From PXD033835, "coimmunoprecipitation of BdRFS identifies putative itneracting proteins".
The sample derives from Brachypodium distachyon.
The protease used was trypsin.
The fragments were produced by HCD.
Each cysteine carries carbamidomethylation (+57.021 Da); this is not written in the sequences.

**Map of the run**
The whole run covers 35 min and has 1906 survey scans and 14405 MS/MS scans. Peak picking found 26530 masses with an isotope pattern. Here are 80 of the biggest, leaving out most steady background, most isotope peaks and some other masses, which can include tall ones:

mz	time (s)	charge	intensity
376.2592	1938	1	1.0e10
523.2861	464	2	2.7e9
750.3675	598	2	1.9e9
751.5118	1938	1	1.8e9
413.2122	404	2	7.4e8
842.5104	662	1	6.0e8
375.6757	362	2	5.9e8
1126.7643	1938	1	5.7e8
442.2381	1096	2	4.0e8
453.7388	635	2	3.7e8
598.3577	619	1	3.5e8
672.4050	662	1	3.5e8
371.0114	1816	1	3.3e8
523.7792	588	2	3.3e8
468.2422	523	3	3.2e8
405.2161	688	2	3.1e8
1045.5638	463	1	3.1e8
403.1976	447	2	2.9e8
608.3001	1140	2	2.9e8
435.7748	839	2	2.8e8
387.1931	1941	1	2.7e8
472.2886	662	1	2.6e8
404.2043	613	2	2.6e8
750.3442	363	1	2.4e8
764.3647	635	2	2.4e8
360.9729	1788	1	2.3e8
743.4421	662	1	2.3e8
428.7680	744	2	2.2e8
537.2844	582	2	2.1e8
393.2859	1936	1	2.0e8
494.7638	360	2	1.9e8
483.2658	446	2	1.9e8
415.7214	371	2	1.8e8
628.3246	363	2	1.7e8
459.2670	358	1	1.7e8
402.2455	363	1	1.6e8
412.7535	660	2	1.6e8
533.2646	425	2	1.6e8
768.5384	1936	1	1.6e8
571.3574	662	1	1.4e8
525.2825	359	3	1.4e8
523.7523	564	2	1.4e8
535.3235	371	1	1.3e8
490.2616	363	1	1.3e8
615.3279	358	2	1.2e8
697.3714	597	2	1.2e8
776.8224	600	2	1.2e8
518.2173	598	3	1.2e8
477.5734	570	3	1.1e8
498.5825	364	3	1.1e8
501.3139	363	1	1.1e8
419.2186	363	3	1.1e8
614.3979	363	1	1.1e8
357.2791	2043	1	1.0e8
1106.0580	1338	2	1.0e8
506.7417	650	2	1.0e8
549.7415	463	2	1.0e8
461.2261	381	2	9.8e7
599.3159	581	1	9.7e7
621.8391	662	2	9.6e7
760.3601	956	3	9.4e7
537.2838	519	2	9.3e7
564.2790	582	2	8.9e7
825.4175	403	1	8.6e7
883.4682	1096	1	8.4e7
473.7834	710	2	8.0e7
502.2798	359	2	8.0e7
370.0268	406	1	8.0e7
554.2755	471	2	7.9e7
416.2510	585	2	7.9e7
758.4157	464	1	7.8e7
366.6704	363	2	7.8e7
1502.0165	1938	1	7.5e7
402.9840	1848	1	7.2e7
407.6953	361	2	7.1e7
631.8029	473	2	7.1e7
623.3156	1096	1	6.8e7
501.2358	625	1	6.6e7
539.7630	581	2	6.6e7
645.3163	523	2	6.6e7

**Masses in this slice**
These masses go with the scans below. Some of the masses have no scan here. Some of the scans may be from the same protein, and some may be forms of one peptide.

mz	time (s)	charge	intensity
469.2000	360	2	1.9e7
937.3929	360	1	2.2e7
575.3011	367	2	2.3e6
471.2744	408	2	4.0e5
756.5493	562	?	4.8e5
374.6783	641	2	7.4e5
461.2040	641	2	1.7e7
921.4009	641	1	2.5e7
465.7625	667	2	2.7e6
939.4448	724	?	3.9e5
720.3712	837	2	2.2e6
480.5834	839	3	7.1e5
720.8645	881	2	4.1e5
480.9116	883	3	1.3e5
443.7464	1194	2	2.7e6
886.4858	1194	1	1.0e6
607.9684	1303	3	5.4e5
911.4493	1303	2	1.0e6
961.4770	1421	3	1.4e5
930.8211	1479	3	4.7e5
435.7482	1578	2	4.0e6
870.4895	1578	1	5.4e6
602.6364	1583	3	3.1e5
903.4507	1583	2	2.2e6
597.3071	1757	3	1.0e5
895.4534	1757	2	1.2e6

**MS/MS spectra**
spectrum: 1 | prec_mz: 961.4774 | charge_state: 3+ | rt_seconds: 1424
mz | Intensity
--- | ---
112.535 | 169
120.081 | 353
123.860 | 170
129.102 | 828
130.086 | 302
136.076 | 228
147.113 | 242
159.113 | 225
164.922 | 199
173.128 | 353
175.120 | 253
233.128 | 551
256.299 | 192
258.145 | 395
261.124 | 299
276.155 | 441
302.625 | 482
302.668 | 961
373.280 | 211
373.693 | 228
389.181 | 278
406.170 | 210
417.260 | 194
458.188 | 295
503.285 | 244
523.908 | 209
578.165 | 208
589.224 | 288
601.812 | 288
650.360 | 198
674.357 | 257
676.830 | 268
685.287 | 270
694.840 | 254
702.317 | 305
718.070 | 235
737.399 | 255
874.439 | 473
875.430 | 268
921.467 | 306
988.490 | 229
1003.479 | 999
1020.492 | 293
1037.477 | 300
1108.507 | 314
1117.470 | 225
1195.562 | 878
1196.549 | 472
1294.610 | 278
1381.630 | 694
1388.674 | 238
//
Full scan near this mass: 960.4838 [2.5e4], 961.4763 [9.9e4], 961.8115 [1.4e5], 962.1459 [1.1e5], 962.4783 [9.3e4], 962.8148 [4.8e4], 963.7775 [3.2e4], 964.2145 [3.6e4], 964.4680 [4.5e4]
Assigned peaks: 147.113 y1 +K; 276.155 y2 +E; 503.285 y4 +NI; 650.360 y5 +F; 1037.477 y8 +EEE; 1108.507 y9 +A; 1195.562 y10 +S; 1294.610 y11 +V; 1381.630 y12 +S; 417.260 b3 +FIR; 674.357 b5 +QE; 874.439 b7 +AE; 1003.479 b8 +E; 601.812 b10²⁺ +KA; 1388.674 b12 +GE; 694.840 b12²⁺; 129.102 y1-H2O; 130.086 y1-NH3; 258.145 y2-H2O; 458.188 internal-QEAE; 120.081 imm(F)
Putative peptide: FIRQEAEEKAGEISVSAEEEFNIEK - near certain
From: Vacuolar ATP synthase subunit E (LOC100841638, A0A0Q3GCU2)

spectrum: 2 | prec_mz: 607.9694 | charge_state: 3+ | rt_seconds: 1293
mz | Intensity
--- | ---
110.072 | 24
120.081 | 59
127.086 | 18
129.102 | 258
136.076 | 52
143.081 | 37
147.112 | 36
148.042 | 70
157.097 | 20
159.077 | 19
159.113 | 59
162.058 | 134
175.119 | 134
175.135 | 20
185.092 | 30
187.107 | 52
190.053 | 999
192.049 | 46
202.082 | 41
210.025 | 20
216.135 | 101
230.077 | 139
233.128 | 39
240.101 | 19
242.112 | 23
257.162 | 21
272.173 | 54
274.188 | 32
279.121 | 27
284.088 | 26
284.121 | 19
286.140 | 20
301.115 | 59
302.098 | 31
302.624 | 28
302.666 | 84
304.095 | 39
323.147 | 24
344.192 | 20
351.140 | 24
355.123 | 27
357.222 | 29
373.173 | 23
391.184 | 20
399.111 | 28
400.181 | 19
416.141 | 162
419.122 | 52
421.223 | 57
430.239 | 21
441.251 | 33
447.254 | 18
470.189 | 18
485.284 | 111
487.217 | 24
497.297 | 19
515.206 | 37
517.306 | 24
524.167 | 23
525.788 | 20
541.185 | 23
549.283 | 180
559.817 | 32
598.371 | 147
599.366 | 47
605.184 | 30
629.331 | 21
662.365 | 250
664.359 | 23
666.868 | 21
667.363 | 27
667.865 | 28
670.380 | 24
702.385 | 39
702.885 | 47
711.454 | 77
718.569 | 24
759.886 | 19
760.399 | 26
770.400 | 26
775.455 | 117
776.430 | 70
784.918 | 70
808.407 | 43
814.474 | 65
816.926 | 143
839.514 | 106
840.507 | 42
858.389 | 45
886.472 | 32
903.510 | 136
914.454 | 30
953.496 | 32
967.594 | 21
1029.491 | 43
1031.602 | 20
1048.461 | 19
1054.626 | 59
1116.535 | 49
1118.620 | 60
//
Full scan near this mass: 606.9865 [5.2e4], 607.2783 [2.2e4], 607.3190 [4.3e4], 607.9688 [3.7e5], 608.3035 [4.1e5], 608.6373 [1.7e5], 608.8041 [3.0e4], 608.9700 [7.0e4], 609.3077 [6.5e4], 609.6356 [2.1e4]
Assigned peaks: 175.119 y1 +R; 274.188 y2 +V; 421.223 y3 +M[Oxidation]; 549.283 y4 +Q; 662.365 y5 +L; 775.455 y6 +I; 903.510 y7 +Q; 1031.602 y8 +K; 1118.620 y9 +S; 559.817 y9²⁺; 666.868 y11²⁺ +DV; 702.385 y12²⁺ +A; 816.926 y14²⁺ +ND; 190.053 b1 +[Acetyl]-M[Oxidation]; 304.095 b2 +N; 419.122 b3 +D; 605.184 b5 +AD; 257.162 y2-NH3; 357.222 y3-CH4SO; 485.284 y4-CH4SO; 598.371 y5-CH4SO; 711.454 y6-CH4SO; 839.514 y7-CH4SO; 886.472 y7-NH3; 784.918 y14-CH4SO²⁺; 808.407 y14-NH3²⁺; 355.123 b3-CH4SO; 541.185 b5-CH4SO; 162.058 a1; 159.113 internal-VS-CO; 187.107 internal-VS; 202.082 internal-ND-CO; 216.135 internal-SK; 230.077 internal-ND; 286.140 internal-ADV; 301.115 internal-NDA; 302.098 internal-DAD; 344.192 internal-SKQ; 373.173 internal-ADVS; 416.141 internal-NDAD; 702.885 y12²⁺ iso1
Putative peptide: [Acetyl]-M[Oxidation]NDADVSKQILQM[Oxidation]VR - near certain
From: Vacuolar ATP synthase subunit E (LOC100841638, A0A0Q3GCU2)

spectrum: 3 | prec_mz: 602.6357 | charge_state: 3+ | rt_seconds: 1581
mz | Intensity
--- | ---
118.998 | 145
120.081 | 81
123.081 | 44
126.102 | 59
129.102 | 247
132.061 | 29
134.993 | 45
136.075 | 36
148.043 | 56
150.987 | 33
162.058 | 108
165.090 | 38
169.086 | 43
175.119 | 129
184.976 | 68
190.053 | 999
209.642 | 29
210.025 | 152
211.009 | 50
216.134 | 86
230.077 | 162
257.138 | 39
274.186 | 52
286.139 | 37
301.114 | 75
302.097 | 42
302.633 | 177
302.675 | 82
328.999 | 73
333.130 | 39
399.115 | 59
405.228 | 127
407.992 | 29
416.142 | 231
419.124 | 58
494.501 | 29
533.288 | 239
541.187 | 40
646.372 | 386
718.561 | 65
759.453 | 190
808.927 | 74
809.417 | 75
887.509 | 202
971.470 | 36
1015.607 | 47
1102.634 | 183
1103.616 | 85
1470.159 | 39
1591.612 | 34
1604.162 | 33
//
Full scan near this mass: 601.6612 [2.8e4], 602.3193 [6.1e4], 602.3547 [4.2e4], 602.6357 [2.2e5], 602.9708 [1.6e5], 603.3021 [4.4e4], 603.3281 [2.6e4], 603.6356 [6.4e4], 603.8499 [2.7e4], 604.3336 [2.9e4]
Relative to scan 2, this peptide measures about 16.00 Da lighter. Recurring here: scan 2's b1, b3, y1 and y2. Shifted by that mass: that scan's y3 to 405.228, y4 to 533.288, y5 to 646.372, y6 to 759.453, y7 to 887.509.
Assigned peaks: 175.119 y1 +R; 274.186 y2 +V; 405.228 y3 +M; 533.288 y4 +Q; 646.372 y5 +L; 759.453 y6 +I; 887.509 y7 +Q; 1015.607 y8 +K; 1102.634 y9 +S; 808.927 y14²⁺; 190.053 b1 +[Acetyl]-M[Oxidation]; 419.124 b3 +ND; 541.187 b5-CH4SO; 162.058 a1; 216.134 internal-SK; 230.077 internal-ND; 286.139 internal-ADV; 301.114 internal-NDA; 302.097 internal-DAD; 416.142 internal-NDAD
Putative peptide: [Acetyl]-M[Oxidation]NDADVSKQILQMVR - near certain
From: Vacuolar ATP synthase subunit E (LOC100841638, A0A0Q3GCU2)

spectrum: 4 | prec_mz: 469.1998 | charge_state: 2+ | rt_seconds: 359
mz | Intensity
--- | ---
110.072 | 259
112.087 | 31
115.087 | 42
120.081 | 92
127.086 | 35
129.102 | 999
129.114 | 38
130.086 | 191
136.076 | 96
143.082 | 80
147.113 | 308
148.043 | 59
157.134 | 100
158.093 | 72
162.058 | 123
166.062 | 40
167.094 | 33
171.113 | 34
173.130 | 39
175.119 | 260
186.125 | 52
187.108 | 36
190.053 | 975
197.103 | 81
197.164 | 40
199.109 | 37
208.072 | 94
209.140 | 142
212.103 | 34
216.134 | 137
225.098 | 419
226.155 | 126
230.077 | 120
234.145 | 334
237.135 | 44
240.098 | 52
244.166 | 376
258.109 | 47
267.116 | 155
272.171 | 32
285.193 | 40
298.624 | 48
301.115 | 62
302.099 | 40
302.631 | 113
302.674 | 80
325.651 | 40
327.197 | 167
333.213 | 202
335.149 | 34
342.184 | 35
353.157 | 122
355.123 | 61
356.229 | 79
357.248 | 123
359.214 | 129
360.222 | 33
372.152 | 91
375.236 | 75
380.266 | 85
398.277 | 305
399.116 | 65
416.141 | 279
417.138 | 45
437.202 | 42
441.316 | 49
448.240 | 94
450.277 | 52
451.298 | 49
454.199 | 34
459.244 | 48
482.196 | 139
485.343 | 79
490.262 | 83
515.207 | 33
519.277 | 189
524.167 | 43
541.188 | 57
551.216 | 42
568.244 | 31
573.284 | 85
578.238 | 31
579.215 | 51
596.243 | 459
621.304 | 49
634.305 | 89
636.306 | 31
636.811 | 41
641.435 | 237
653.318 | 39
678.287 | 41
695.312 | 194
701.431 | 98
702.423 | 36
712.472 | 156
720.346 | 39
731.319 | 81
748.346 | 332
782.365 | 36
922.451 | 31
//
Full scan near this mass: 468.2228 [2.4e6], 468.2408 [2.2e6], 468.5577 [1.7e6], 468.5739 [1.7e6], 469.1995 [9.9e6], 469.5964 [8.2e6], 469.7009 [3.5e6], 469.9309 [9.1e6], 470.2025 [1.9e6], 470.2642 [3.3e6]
Assigned peaks: 147.113 y1 +K; 234.145 y2 +S; 333.213 y3 +V; 448.240 y4 +D; 519.277 y5 +A; 634.305 y6 +D; 748.346 y7 +N; 190.053 b1 +[Acetyl]-M[Oxidation]; 129.102 y1-H2O; 130.086 y1-NH3; 216.134 y2-H2O; 731.319 y7-NH3; 240.098 b2-CH4SO; 355.123 b3-CH4SO; 541.188 b5-CH4SO; 162.058 a1; 437.202 precursor-CH4SO²⁺; 301.115 internal-NDA; 302.099 internal-DAD; 416.141 internal-NDAD
Putative peptide: [Acetyl]-M[Oxidation]NDADVSK - near certain
From: Vacuolar ATP synthase subunit E (LOC100841638, A0A0Q3GCU2)

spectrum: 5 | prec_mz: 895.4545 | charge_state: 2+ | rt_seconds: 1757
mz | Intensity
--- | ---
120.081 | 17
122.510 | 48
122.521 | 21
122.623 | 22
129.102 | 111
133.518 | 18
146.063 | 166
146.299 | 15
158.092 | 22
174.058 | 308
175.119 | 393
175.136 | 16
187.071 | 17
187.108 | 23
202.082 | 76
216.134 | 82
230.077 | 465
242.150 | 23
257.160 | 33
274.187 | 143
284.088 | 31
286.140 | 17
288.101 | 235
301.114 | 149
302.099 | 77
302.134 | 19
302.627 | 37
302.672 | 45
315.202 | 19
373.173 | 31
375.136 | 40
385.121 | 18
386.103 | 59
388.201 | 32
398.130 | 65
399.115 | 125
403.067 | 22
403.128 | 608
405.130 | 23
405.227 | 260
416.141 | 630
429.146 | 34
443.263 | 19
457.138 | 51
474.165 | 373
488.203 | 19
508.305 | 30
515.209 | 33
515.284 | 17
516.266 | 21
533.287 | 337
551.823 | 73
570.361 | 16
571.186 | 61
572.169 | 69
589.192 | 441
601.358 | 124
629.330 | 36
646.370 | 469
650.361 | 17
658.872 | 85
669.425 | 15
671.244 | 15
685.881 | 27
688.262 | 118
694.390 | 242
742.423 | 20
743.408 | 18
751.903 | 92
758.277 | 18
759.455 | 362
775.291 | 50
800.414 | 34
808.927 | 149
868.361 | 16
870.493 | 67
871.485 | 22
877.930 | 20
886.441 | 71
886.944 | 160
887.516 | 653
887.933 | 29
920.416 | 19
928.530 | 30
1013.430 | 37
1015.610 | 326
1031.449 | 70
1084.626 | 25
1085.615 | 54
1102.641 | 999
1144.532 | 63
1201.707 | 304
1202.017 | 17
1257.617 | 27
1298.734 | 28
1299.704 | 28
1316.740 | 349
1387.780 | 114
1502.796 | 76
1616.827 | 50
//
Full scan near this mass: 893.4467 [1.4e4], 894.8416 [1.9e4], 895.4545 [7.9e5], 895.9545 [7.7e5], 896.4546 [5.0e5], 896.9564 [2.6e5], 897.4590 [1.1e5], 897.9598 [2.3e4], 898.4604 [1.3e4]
Against scan 3, this peptide measures about 15.99 Da lighter. The peaks in common include scan 3's y3, y4, y5, y6, y7, y8, y9 and y14²⁺. Shifted by that mass: that scan's b1 to 174.058, b3 to 403.128.
Assigned peaks: 175.119 y1 +R; 274.187 y2 +V; 405.227 y3 +M; 533.287 y4 +Q; 646.370 y5 +L; 759.455 y6 +I; 887.516 y7 +Q; 1015.610 y8 +K; 508.305 y8²⁺; 1102.641 y9 +S; 551.823 y9²⁺; 1201.707 y10 +V; 601.358 y10²⁺; 1316.740 y11 +D; 658.872 y11²⁺; 1387.780 y12 +A; 694.390 y12²⁺; 1502.796 y13 +D; 751.903 y13²⁺; 808.927 y14²⁺ +N; 174.058 b1 +[Acetyl]-M; 288.101 b2 +N; 403.128 b3 +D; 474.165 b4 +A; 589.192 b5 +D; 688.262 b6 +V; 775.291 b7 +S; 1031.449 b9 +KQ; 1144.532 b10 +I; 1257.617 b11 +L; 158.092 y1-NH3; 257.160 y2-NH3; 388.201 y3-NH3; 742.423 y6-NH3; 870.493 y7-NH3; 1084.626 y9-H2O; 1085.615 y9-NH3; 1298.734 y11-H2O; 1299.704 y11-NH3; 650.361 y11-NH3²⁺; 685.881 y12-NH3²⁺; 800.414 y14-NH3²⁺; 385.121 b3-H2O; 386.103 b3-NH3; 457.138 b4-NH3; 571.186 b5-H2O; 572.169 b5-NH3; 1013.430 b9-H2O; 146.063 a1; 375.136 a3; 886.441 precursor-H2O²⁺; 886.944 precursor-NH3²⁺; 187.071 internal-DA; 187.108 internal-VS; 202.082 internal-ND-CO; 216.134 internal-SK; 230.077 internal-ND; 242.150 internal-QI; 286.140 internal-ADV; 301.114 internal-NDA; 302.099 internal-DAD; 302.134 internal-DVS; 315.202 internal-VSK; 373.173 internal-ADVS; 416.141 internal-NDAD; 443.263 internal-VSKQ
Putative peptide: [Acetyl]-MNDADVSKQILQMVR - near certain
From: Vacuolar ATP synthase subunit E (LOC100841638, A0A0Q3GCU2)

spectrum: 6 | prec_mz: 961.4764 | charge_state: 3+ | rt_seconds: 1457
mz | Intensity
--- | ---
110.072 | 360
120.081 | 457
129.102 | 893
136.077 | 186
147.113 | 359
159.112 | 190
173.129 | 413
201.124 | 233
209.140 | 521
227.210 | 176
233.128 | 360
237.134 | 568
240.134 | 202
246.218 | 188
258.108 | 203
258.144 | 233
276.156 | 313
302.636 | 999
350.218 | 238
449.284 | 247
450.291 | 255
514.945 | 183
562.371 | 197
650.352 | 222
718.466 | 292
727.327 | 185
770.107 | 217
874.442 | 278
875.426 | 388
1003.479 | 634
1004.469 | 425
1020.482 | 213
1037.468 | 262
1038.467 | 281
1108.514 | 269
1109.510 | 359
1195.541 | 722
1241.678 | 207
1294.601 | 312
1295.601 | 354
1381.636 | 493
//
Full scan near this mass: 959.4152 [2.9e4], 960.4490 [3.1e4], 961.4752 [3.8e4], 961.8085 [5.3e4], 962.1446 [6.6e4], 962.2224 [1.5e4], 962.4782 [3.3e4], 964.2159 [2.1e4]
The same precursor as scan 1. The peaks in common include scan 1's y1, y2, y5, y8, y9, y10, y11 and y12.
Assigned peaks: 147.113 y1 +K; 276.156 y2 +E; 650.352 y5 +FNI; 1037.468 y8 +EEE; 1108.514 y9 +A; 1195.541 y10 +S; 1294.601 y11 +V; 1381.636 y12 +S; 874.442 b7; 1003.479 b8 +E; 129.102 y1-H2O; 258.144 y2-H2O; 1295.601 b23-NH3²⁺; 258.108 internal-AGE; 120.081 imm(F); 1038.467 y8 iso1; 1109.510 y9 iso1
Putative peptide: FIRQEAEEKAGEISVSAEEEFNIEK - very likely
From: Vacuolar ATP synthase subunit E (LOC100841638, A0A0Q3GCU2)

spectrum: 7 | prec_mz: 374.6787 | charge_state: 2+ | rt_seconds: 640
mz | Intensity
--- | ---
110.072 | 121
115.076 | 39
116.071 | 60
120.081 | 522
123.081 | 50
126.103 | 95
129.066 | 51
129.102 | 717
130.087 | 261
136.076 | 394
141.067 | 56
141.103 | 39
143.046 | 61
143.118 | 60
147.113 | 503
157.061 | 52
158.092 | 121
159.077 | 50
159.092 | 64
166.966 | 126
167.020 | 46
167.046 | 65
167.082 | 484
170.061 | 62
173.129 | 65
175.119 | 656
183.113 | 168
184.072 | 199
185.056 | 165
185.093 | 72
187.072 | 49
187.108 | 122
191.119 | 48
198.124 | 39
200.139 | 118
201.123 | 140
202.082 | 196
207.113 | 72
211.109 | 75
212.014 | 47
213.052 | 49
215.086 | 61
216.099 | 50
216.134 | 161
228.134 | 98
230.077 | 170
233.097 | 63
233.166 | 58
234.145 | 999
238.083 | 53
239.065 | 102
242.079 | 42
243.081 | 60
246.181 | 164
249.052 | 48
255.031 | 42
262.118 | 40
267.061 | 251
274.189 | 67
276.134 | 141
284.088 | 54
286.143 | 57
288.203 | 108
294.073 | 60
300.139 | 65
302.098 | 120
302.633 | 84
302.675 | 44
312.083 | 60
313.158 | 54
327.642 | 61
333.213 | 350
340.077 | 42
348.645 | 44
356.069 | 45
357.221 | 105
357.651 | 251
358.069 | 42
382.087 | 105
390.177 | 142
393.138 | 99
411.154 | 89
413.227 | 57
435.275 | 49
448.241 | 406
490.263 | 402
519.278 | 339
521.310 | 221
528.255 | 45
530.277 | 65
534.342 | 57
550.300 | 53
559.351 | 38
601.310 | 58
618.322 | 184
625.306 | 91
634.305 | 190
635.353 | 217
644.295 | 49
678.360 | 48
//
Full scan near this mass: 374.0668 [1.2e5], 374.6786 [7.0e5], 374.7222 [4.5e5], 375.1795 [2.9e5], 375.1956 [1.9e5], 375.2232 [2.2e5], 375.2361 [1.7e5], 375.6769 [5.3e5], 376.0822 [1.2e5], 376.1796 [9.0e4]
Relative to scan 4, the neutral mass is about 189.04 Da lighter. Recurring here: that scan's y1, y2, y3, y4, y5 and y6.
Assigned peaks: 147.113 y1 +K; 234.145 y2 +S; 333.213 y3 +V; 448.241 y4 +D; 519.278 y5 +A; 634.305 y6 +D; 230.077 b2 +ND; 129.102 y1-H2O; 130.087 y1-NH3; 216.134 y2-H2O; 213.052 b2-NH3; 284.088 b3-NH3; 202.082 a2; 302.098 internal-DAD
Putative peptide: NDADVSK - near certain
From: Vacuolar ATP synthase subunit E (LOC100841638, A0A0Q3GCU2)

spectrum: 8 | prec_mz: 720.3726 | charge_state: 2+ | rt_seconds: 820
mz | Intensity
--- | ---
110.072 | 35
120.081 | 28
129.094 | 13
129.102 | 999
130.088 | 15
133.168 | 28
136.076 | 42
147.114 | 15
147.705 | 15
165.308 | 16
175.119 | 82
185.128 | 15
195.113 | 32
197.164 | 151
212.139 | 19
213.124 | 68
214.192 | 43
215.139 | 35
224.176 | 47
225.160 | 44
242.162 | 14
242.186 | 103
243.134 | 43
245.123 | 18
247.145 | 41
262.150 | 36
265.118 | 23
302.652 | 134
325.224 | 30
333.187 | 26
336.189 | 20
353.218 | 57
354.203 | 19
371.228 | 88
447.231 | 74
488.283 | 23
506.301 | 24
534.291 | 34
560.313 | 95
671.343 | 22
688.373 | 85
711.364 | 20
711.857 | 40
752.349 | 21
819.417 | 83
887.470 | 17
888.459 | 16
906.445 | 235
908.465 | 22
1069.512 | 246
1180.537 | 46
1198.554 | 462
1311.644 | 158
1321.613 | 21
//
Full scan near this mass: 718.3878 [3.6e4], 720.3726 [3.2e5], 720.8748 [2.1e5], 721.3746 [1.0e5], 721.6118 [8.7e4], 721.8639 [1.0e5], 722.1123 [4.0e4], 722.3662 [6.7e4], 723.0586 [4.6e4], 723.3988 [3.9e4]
Assigned peaks: 175.119 y1 +R; 262.150 y2 +S; 333.187 y3 +A; 447.231 y4 +N; 560.313 y5 +L; 688.373 y6 +Q; 819.417 y7 +M; 906.445 y8 +S; 1069.512 y9 +Y; 1198.554 y10 +E; 1311.644 y11 +I; 242.186 b2 +KI; 371.228 b3 +E; 534.291 b4 +Y; 245.123 y2-NH3; 671.343 y6-NH3; 1180.537 y10-H2O; 224.176 b2-H2O; 225.160 b2-NH3; 353.218 b3-H2O; 354.203 b3-NH3; 214.192 a2; 711.364 precursor-H2O²⁺; 711.857 precursor-NH3²⁺; 215.139 internal-IE-CO; 243.134 internal-IE; 136.076 imm(Y)
Putative peptide: KIEYSMQLNASR - near certain
From: Vacuolar ATP synthase subunit E (LOC100841638, A0A0Q3GCU2)

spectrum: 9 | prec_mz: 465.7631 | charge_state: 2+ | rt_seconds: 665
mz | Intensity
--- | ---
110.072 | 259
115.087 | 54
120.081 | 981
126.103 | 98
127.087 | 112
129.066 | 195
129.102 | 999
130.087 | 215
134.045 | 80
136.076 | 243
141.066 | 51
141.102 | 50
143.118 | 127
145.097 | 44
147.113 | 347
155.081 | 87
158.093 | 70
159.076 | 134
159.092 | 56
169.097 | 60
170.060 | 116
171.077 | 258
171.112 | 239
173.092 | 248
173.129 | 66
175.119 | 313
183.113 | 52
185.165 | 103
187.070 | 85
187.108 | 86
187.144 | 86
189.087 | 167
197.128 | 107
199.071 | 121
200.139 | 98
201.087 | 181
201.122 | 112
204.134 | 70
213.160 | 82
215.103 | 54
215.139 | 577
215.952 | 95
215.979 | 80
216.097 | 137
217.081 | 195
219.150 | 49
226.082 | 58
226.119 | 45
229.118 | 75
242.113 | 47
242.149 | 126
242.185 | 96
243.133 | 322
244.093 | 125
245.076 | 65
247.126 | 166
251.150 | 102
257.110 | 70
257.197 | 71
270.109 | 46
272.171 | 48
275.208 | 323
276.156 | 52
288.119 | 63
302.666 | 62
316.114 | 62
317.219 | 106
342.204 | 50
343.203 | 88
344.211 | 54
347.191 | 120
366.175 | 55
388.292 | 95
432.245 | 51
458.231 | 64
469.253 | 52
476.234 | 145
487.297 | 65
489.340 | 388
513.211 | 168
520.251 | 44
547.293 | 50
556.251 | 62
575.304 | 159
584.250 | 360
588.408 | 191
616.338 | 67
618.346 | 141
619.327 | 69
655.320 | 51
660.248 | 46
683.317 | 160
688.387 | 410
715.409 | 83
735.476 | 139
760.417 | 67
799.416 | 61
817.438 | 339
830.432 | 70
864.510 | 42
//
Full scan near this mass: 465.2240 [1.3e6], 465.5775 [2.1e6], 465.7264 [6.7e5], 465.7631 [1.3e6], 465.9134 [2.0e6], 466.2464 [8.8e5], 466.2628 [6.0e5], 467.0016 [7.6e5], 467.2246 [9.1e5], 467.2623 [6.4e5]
Assigned peaks: 147.113 y1 +K; 276.156 y2 +E; 347.191 y3 +A; 476.234 y4 +E; 575.304 y5 +V; 688.387 y6 +L; 817.438 y7 +Q[Deamidated]; 243.133 b2 +LQ[Deamidated]; 129.102 y1-H2O; 130.087 y1-NH3; 799.416 y7-H2O; 215.139 a2
Putative peptide: LQ[Deamidated]LVEAEK - near certain
From: Vacuolar ATP synthase subunit E (LOC100841638, A0A0Q3GCU2)

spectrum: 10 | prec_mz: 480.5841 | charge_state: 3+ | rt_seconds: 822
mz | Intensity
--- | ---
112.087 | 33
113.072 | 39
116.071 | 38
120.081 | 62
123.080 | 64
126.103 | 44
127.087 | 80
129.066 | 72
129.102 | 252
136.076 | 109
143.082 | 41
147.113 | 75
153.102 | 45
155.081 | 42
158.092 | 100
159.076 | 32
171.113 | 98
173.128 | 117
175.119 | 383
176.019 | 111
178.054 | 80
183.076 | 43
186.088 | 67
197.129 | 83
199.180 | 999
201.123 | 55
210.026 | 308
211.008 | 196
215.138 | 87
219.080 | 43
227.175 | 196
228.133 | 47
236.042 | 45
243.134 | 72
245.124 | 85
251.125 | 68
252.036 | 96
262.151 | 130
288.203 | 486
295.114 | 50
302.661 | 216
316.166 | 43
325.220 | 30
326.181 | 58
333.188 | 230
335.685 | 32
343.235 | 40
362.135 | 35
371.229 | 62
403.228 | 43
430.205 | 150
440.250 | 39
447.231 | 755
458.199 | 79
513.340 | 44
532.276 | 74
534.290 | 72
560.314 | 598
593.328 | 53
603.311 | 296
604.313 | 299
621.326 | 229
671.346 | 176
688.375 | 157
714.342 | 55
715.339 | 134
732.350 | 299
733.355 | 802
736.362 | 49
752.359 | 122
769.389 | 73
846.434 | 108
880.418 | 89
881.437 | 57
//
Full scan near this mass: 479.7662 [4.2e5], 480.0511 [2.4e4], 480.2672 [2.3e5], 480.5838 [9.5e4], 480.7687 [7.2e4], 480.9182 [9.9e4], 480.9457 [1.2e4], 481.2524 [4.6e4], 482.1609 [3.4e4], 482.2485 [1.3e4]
Same neutral mass as scan 8, at another charge and at about the same time. The peaks in common include scan 8's b3, b4, y1, y2, y3, y4, y5 and y6.
Assigned peaks: 175.119 y1 +R; 262.151 y2 +S; 333.188 y3 +A; 447.231 y4 +N; 560.314 y5 +L; 688.375 y6 +Q; 371.229 b3 +KIE; 534.290 b4 +Y; 621.326 b5 +S; 752.359 b6 +M; 880.418 b7 +Q; 158.092 y1-NH3; 245.124 y2-NH3; 430.205 y4-NH3; 671.346 y6-NH3; 335.685 y6-H2O²⁺; 603.311 b5-H2O; 343.235 a3; 593.328 a5; 112.087 imm(R-NH3); 136.076 imm(Y)
Putative peptide: KIEYSMQLNASR - near certain
From: Vacuolar ATP synthase subunit E (LOC100841638, A0A0Q3GCU2)

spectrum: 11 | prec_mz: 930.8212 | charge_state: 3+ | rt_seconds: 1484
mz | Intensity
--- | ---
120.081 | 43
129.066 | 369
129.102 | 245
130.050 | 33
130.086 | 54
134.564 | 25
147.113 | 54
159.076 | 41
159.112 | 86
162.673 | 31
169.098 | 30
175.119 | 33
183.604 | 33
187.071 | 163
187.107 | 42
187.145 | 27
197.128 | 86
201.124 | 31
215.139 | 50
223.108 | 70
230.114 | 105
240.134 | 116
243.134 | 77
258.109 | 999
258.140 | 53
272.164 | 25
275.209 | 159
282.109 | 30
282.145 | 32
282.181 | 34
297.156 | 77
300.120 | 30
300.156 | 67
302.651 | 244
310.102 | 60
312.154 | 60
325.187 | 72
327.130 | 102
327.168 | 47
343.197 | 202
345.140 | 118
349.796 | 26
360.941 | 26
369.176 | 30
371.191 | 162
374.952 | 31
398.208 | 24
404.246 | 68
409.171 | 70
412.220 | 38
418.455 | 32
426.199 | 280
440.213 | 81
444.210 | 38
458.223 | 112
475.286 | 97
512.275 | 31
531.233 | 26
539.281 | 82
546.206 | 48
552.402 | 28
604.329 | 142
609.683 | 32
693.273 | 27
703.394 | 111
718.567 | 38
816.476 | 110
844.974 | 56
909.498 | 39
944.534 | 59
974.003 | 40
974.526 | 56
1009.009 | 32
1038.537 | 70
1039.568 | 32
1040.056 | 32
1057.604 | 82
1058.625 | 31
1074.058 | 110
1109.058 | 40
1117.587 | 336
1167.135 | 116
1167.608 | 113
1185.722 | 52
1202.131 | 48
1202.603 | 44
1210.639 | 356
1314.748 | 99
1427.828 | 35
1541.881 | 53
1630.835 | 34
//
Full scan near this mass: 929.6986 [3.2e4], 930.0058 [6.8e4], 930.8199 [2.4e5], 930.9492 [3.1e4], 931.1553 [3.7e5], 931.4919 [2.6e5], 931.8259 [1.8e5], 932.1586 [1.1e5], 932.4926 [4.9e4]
Assigned peaks: 147.113 y1 +K; 275.209 y2 +K; 404.246 y3 +E; 475.286 y4 +A; 604.329 y5 +E; 703.394 y6 +V; 816.476 y7 +L; 944.534 y8 +Q; 1057.604 y9 +L; 1185.722 y10 +K; 1314.748 y11 +E; 1427.828 y12 +I; 1541.881 y13 +N; 844.974 y14²⁺ +F; 909.498 y15²⁺ +E; 1038.537 y17²⁺ +EE; 1074.058 y18²⁺ +A; 1117.587 y19²⁺ +S; 1167.135 y20²⁺ +V; 1210.639 y21²⁺ +S; 129.066 b2 +AG; 258.109 b3 +E; 371.191 b4 +I; 458.223 b5 +S; 129.102 y1-H2O; 130.086 y1-NH3; 343.197 y6-H2O²⁺; 1109.058 y19-NH3²⁺; 1202.131 y21-NH3²⁺; 440.213 b5-H2O; 539.281 b6-H2O; 230.114 a3; 159.076 internal-SA; 159.112 internal-SV-CO; 169.098 internal-SV-H2O; 187.071 internal-GE; 187.107 internal-SV; 201.124 internal-IS; 215.139 internal-EI-CO; 243.134 internal-EI; 282.145 internal-GEI-H2O; 300.156 internal-GEI; 120.081 imm(F)
Putative peptide: AGEISVSAEEEFNIEKLQLVEAEKK - near certain
From: Vacuolar ATP synthase subunit E (LOC100841638, A0A0Q3GCU2)

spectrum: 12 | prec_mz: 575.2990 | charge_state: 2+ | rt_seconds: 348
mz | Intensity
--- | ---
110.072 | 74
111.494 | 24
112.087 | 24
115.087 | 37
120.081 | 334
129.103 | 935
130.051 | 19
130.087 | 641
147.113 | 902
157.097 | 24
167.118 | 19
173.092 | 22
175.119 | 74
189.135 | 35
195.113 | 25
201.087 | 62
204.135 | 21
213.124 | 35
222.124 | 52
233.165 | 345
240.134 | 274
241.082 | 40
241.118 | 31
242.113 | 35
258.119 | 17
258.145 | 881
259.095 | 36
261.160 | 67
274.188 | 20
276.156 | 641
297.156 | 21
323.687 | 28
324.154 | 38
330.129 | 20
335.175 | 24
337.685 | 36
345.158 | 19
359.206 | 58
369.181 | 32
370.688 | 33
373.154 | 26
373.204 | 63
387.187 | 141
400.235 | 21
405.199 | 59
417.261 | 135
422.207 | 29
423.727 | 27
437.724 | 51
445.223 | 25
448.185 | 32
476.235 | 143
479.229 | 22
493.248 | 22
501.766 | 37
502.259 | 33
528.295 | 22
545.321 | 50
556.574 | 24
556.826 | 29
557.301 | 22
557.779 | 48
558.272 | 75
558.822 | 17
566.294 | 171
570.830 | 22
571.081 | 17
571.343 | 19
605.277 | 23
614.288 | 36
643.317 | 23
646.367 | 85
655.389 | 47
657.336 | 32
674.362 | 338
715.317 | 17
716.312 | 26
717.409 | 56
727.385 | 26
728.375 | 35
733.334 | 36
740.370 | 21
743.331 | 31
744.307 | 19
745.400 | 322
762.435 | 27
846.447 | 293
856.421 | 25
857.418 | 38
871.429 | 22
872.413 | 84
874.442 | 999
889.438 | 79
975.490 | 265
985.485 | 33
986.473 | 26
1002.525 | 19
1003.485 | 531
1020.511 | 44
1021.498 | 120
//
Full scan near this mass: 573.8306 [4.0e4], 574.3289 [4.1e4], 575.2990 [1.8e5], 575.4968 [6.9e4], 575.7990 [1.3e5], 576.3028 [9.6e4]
Against scan 6, the neutral mass is about 1732.82 Da lighter. The peaks in common include that scan's b7, b8, y1 and y2.
Assigned peaks: 147.113 y1 +K; 276.156 y2 +E; 405.199 y3 +E; 476.235 y4 +A; 605.277 y5 +E; 733.334 y6 +Q; 889.438 y7 +R; 445.223 y7²⁺; 1002.525 y8 +I; 501.766 y8²⁺; 261.160 b2 +FI; 417.261 b3 +R; 545.321 b4 +Q; 674.362 b5 +E; 337.685 b5²⁺; 745.400 b6 +A; 373.204 b6²⁺; 874.442 b7 +E; 437.724 b7²⁺; 1003.485 b8 +E; 129.103 y1-H2O; 130.087 y1-NH3; 258.145 y2-H2O; 387.187 y3-H2O; 716.312 y6-NH3; 871.429 y7-H2O; 872.413 y7-NH3; 400.235 b3-NH3; 528.295 b4-NH3; 657.336 b5-NH3; 727.385 b6-H2O; 728.375 b6-NH3; 857.418 b7-NH3; 233.165 a2; 646.367 a5; 717.409 a6; 846.447 a7; 975.490 a8; 566.294 precursor-H2O²⁺; 173.092 internal-EA-CO; 201.087 internal-EA; 330.129 internal-EAE; 112.087 imm(R-NH3); 120.081 imm(F)
Putative peptide: FIRQEAEEK - near certain
From: Vacuolar ATP synthase subunit E (LOC100841638, A0A0Q3GCU2)

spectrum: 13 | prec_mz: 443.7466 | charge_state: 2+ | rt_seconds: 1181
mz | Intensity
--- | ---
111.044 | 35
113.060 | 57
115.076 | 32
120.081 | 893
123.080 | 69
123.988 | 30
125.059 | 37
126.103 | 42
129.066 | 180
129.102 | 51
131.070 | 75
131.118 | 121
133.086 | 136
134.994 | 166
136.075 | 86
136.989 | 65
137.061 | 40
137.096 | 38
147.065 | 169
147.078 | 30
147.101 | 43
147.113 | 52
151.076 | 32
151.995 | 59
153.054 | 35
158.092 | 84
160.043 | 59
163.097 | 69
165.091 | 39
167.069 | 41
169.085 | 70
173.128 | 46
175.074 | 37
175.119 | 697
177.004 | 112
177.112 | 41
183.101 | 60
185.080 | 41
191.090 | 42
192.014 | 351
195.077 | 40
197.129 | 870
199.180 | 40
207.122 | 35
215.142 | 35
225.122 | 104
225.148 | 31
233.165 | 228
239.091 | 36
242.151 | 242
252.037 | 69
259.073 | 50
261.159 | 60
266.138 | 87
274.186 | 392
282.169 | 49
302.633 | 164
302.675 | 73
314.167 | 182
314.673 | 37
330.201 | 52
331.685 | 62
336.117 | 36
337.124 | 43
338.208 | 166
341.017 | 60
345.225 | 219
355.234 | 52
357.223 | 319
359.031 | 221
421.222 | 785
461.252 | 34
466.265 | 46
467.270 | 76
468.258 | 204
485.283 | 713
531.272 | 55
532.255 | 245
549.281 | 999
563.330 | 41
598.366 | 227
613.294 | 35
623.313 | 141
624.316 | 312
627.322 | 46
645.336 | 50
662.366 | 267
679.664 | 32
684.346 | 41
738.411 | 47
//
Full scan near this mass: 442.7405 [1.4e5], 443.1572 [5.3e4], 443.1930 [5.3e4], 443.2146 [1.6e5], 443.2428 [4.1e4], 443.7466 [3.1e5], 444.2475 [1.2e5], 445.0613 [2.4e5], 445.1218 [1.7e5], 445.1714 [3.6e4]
Compared with scan 2, the neutral mass is about 935.41 Da lighter. Recurring here: scan 2's y1, y2, y3, y4 and y5.
Assigned peaks: 175.119 y1 +R; 274.186 y2 +V; 421.222 y3 +M[Oxidation]; 549.281 y4 +Q; 662.366 y5 +L; 331.685 y5²⁺; 225.122 b2 +[Gln->pyro-Glu]-QI; 338.208 b3 +L; 466.265 b4 +Q; 613.294 b5 +M[Oxidation]; 158.092 y1-NH3; 357.223 y3-CH4SO; 485.283 y4-CH4SO; 531.272 y4-H2O; 532.255 y4-NH3; 598.366 y5-CH4SO; 645.336 y5-NH3; 197.129 a2; 355.234 internal-ILQ
Putative peptide: [Gln->pyro-Glu]-QILQM[Oxidation]VR - near certain
From: Vacuolar ATP synthase subunit E (LOC100841638, A0A0Q3GCU2)

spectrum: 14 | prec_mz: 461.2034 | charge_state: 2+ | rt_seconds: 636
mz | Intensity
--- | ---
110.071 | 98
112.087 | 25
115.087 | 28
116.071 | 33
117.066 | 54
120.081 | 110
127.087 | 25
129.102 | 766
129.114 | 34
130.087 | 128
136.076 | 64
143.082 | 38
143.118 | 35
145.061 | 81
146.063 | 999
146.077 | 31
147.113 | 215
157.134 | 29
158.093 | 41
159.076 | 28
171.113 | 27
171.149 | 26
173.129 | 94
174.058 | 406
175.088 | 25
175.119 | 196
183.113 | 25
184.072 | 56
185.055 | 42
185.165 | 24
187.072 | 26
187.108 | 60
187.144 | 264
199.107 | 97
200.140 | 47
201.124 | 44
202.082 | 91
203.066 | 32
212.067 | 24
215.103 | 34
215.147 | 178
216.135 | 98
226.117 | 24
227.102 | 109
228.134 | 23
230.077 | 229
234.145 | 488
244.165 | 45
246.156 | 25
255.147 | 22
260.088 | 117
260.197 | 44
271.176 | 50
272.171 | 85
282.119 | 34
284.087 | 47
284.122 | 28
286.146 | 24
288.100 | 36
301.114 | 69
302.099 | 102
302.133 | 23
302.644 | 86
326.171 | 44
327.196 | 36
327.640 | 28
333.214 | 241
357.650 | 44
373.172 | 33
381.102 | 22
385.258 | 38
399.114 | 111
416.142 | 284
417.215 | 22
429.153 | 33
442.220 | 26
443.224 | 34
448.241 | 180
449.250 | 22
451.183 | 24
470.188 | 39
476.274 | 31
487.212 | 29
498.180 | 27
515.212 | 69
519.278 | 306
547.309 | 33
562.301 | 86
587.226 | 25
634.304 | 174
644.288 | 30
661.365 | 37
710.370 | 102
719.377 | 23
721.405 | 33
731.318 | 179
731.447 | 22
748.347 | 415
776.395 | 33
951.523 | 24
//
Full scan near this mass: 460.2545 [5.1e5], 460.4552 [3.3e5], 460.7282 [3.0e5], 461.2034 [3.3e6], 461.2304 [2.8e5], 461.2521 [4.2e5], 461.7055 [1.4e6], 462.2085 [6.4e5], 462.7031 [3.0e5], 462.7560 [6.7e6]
Compared with scan 4, this peptide measures about 15.99 Da lighter. Shared peaks include scan 4's y1, y2, y3, y4, y5, y6 and y7. Shifted by that mass: that scan's b1 to 174.058.
Assigned peaks: 147.113 y1 +K; 234.145 y2 +S; 333.214 y3 +V; 448.241 y4 +D; 519.278 y5 +A; 634.304 y6 +D; 748.347 y7 +N; 174.058 b1 +[Acetyl]-M; 288.100 b2 +N; 129.102 y1-H2O; 130.087 y1-NH3; 216.135 y2-H2O; 731.318 y7-NH3; 146.063 a1; 159.076 internal-DA-CO; 187.072 internal-DA; 187.108 internal-VS; 202.082 internal-ND-CO; 215.103 internal-DV; 230.077 internal-ND; 284.122 internal-DVS-H2O; 301.114 internal-NDA; 302.099 internal-DAD; 302.133 internal-DVS; 373.172 internal-ADVS; 416.142 internal-NDAD
Putative peptide: [Acetyl]-MNDADVSK - near certain
From: Vacuolar ATP synthase subunit E (LOC100841638, A0A0Q3GCU2)

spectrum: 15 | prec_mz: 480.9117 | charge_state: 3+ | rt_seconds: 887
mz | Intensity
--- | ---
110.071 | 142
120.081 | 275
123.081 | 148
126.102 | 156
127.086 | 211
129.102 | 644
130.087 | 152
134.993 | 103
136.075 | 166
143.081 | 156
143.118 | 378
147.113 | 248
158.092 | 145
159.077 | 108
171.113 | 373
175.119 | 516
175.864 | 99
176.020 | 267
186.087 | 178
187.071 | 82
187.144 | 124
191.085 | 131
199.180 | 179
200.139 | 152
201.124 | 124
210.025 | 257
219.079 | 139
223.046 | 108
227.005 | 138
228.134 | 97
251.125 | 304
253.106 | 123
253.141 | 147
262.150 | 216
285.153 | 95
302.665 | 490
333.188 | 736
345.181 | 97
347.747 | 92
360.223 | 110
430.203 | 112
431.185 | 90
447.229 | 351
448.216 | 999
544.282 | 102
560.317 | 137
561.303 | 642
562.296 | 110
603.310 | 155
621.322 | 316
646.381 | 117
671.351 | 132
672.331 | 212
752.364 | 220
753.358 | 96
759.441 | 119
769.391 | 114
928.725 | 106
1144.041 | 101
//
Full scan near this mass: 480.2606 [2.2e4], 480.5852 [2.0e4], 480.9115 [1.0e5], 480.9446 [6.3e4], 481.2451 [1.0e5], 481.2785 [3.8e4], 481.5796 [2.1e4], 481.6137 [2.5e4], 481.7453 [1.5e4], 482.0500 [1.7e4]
Against scan 8, this peptide measures about 0.98 Da heavier. Shared peaks include scan 8's y1, y2 and y3. Moved by the same mass: that scan's y4 to 448.216, y5 to 561.303.
Assigned peaks: 175.119 y1 +R; 262.150 y2 +S; 333.188 y3 +A; 448.216 y4 +N[Deamidated]; 561.303 y5 +L; 345.181 y6²⁺ +Q; 621.322 b5; 752.364 b6 +M; 158.092 y1-NH3; 430.203 y4-H2O; 431.185 y4-NH3; 544.282 y5-NH3; 671.351 y6-H2O; 672.331 y6-NH3; 603.310 b5-H2O; 136.075 imm(Y)
Putative peptide: KIEYSMQLN[Deamidated]ASR - near certain
From: Vacuolar ATP synthase subunit E (LOC100841638, A0A0Q3GCU2)

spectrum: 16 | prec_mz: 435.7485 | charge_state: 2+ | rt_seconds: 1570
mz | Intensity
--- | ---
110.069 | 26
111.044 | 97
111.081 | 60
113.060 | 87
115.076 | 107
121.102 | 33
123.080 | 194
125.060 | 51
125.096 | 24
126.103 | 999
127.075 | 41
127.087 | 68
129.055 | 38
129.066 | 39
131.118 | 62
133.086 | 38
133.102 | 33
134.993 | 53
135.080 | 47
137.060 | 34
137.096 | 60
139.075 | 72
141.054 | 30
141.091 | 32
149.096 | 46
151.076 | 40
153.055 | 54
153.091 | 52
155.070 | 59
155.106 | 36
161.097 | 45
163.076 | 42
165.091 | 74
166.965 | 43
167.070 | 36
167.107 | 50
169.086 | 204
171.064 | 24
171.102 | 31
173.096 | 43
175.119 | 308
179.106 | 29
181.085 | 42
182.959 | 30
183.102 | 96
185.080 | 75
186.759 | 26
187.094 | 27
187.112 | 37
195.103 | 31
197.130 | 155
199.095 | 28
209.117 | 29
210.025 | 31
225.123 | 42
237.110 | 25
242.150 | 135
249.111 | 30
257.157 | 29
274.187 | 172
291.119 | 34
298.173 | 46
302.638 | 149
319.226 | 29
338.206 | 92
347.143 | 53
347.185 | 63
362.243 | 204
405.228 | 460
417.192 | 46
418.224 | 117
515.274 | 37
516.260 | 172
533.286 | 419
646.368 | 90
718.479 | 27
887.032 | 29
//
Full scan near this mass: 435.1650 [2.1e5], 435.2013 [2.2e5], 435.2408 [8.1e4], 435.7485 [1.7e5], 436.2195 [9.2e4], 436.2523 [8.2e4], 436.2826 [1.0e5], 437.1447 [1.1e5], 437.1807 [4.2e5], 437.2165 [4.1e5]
Against scan 13, the neutral mass is about 16.00 Da lighter. The peaks in common include scan 13's b2, b3, y1 and y2. Shifted by that mass: that scan's y3 to 405.228, y4 to 533.286, y5 to 646.368.
Assigned peaks: 175.119 y1 +R; 274.187 y2 +V; 405.228 y3 +M; 533.286 y4 +Q; 646.368 y5 +L; 225.123 b2 +[Gln->pyro-Glu]-QI; 338.206 b3 +L; 257.157 y2-NH3; 515.274 y4-H2O; 516.260 y4-NH3; 197.130 a2
Putative peptide: [Gln->pyro-Glu]-QILQMVR - near certain
From: Vacuolar ATP synthase subunit E (LOC100841638, A0A0Q3GCU2)

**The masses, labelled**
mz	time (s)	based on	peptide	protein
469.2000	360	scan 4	[Acetyl]-M[Oxidation]NDADVSK	Vacuolar ATP synthase subunit E (A0A0Q3GCU2)
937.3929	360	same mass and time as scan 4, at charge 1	[Acetyl]-M[Oxidation]NDADVSK	Vacuolar ATP synthase subunit E (A0A0Q3GCU2)
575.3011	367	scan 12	FIRQEAEEK	Vacuolar ATP synthase subunit E (A0A0Q3GCU2)
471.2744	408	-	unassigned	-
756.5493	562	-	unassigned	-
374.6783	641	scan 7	NDADVSK	Vacuolar ATP synthase subunit E (A0A0Q3GCU2)
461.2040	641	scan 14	[Acetyl]-MNDADVSK	Vacuolar ATP synthase subunit E (A0A0Q3GCU2)
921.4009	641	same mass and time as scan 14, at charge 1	[Acetyl]-MNDADVSK	Vacuolar ATP synthase subunit E (A0A0Q3GCU2)
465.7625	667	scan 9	LQ[Deamidated]LVEAEK	Vacuolar ATP synthase subunit E (A0A0Q3GCU2)
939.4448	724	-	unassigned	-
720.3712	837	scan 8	KIEYSMQLNASR	Vacuolar ATP synthase subunit E (A0A0Q3GCU2)
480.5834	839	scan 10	KIEYSMQLNASR	Vacuolar ATP synthase subunit E (A0A0Q3GCU2)
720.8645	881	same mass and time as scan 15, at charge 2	KIEYSMQLN[Deamidated]ASR	Vacuolar ATP synthase subunit E (A0A0Q3GCU2)
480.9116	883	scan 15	KIEYSMQLN[Deamidated]ASR	Vacuolar ATP synthase subunit E (A0A0Q3GCU2)
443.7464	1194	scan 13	[Gln->pyro-Glu]-QILQM[Oxidation]VR	Vacuolar ATP synthase subunit E (A0A0Q3GCU2)
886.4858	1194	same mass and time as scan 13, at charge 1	[Gln->pyro-Glu]-QILQM[Oxidation]VR	Vacuolar ATP synthase subunit E (A0A0Q3GCU2)
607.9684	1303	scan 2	[Acetyl]-M[Oxidation]NDADVSKQILQM[Oxidation]VR	Vacuolar ATP synthase subunit E (A0A0Q3GCU2)
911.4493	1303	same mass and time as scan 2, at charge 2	[Acetyl]-M[Oxidation]NDADVSKQILQM[Oxidation]VR	Vacuolar ATP synthase subunit E (A0A0Q3GCU2)
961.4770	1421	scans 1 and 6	FIRQEAEEKAGEISVSAEEEFNIEK	Vacuolar ATP synthase subunit E (A0A0Q3GCU2)
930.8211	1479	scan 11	AGEISVSAEEEFNIEKLQLVEAEKK	Vacuolar ATP synthase subunit E (A0A0Q3GCU2)
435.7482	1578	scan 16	[Gln->pyro-Glu]-QILQMVR	Vacuolar ATP synthase subunit E (A0A0Q3GCU2)
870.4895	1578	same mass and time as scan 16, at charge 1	[Gln->pyro-Glu]-QILQMVR	Vacuolar ATP synthase subunit E (A0A0Q3GCU2)
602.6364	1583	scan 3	[Acetyl]-M[Oxidation]NDADVSKQILQMVR	Vacuolar ATP synthase subunit E (A0A0Q3GCU2)
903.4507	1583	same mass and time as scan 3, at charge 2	[Acetyl]-M[Oxidation]NDADVSKQILQMVR	Vacuolar ATP synthase subunit E (A0A0Q3GCU2)
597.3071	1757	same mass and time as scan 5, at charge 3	[Acetyl]-MNDADVSKQILQMVR	Vacuolar ATP synthase subunit E (A0A0Q3GCU2)
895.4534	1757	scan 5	[Acetyl]-MNDADVSKQILQMVR	Vacuolar ATP synthase subunit E (A0A0Q3GCU2)

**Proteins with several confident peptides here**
- Scans 1, 2, 3, 4, 5, 6, 7, 8, 9, 10, 11, 12, 13, 14, 15 and 16: 9 peptides of Vacuolar ATP synthase subunit E (LOC100841638, A0A0Q3GCU2). These scans cover residues 1-49 and 67-78 of its 227 residues.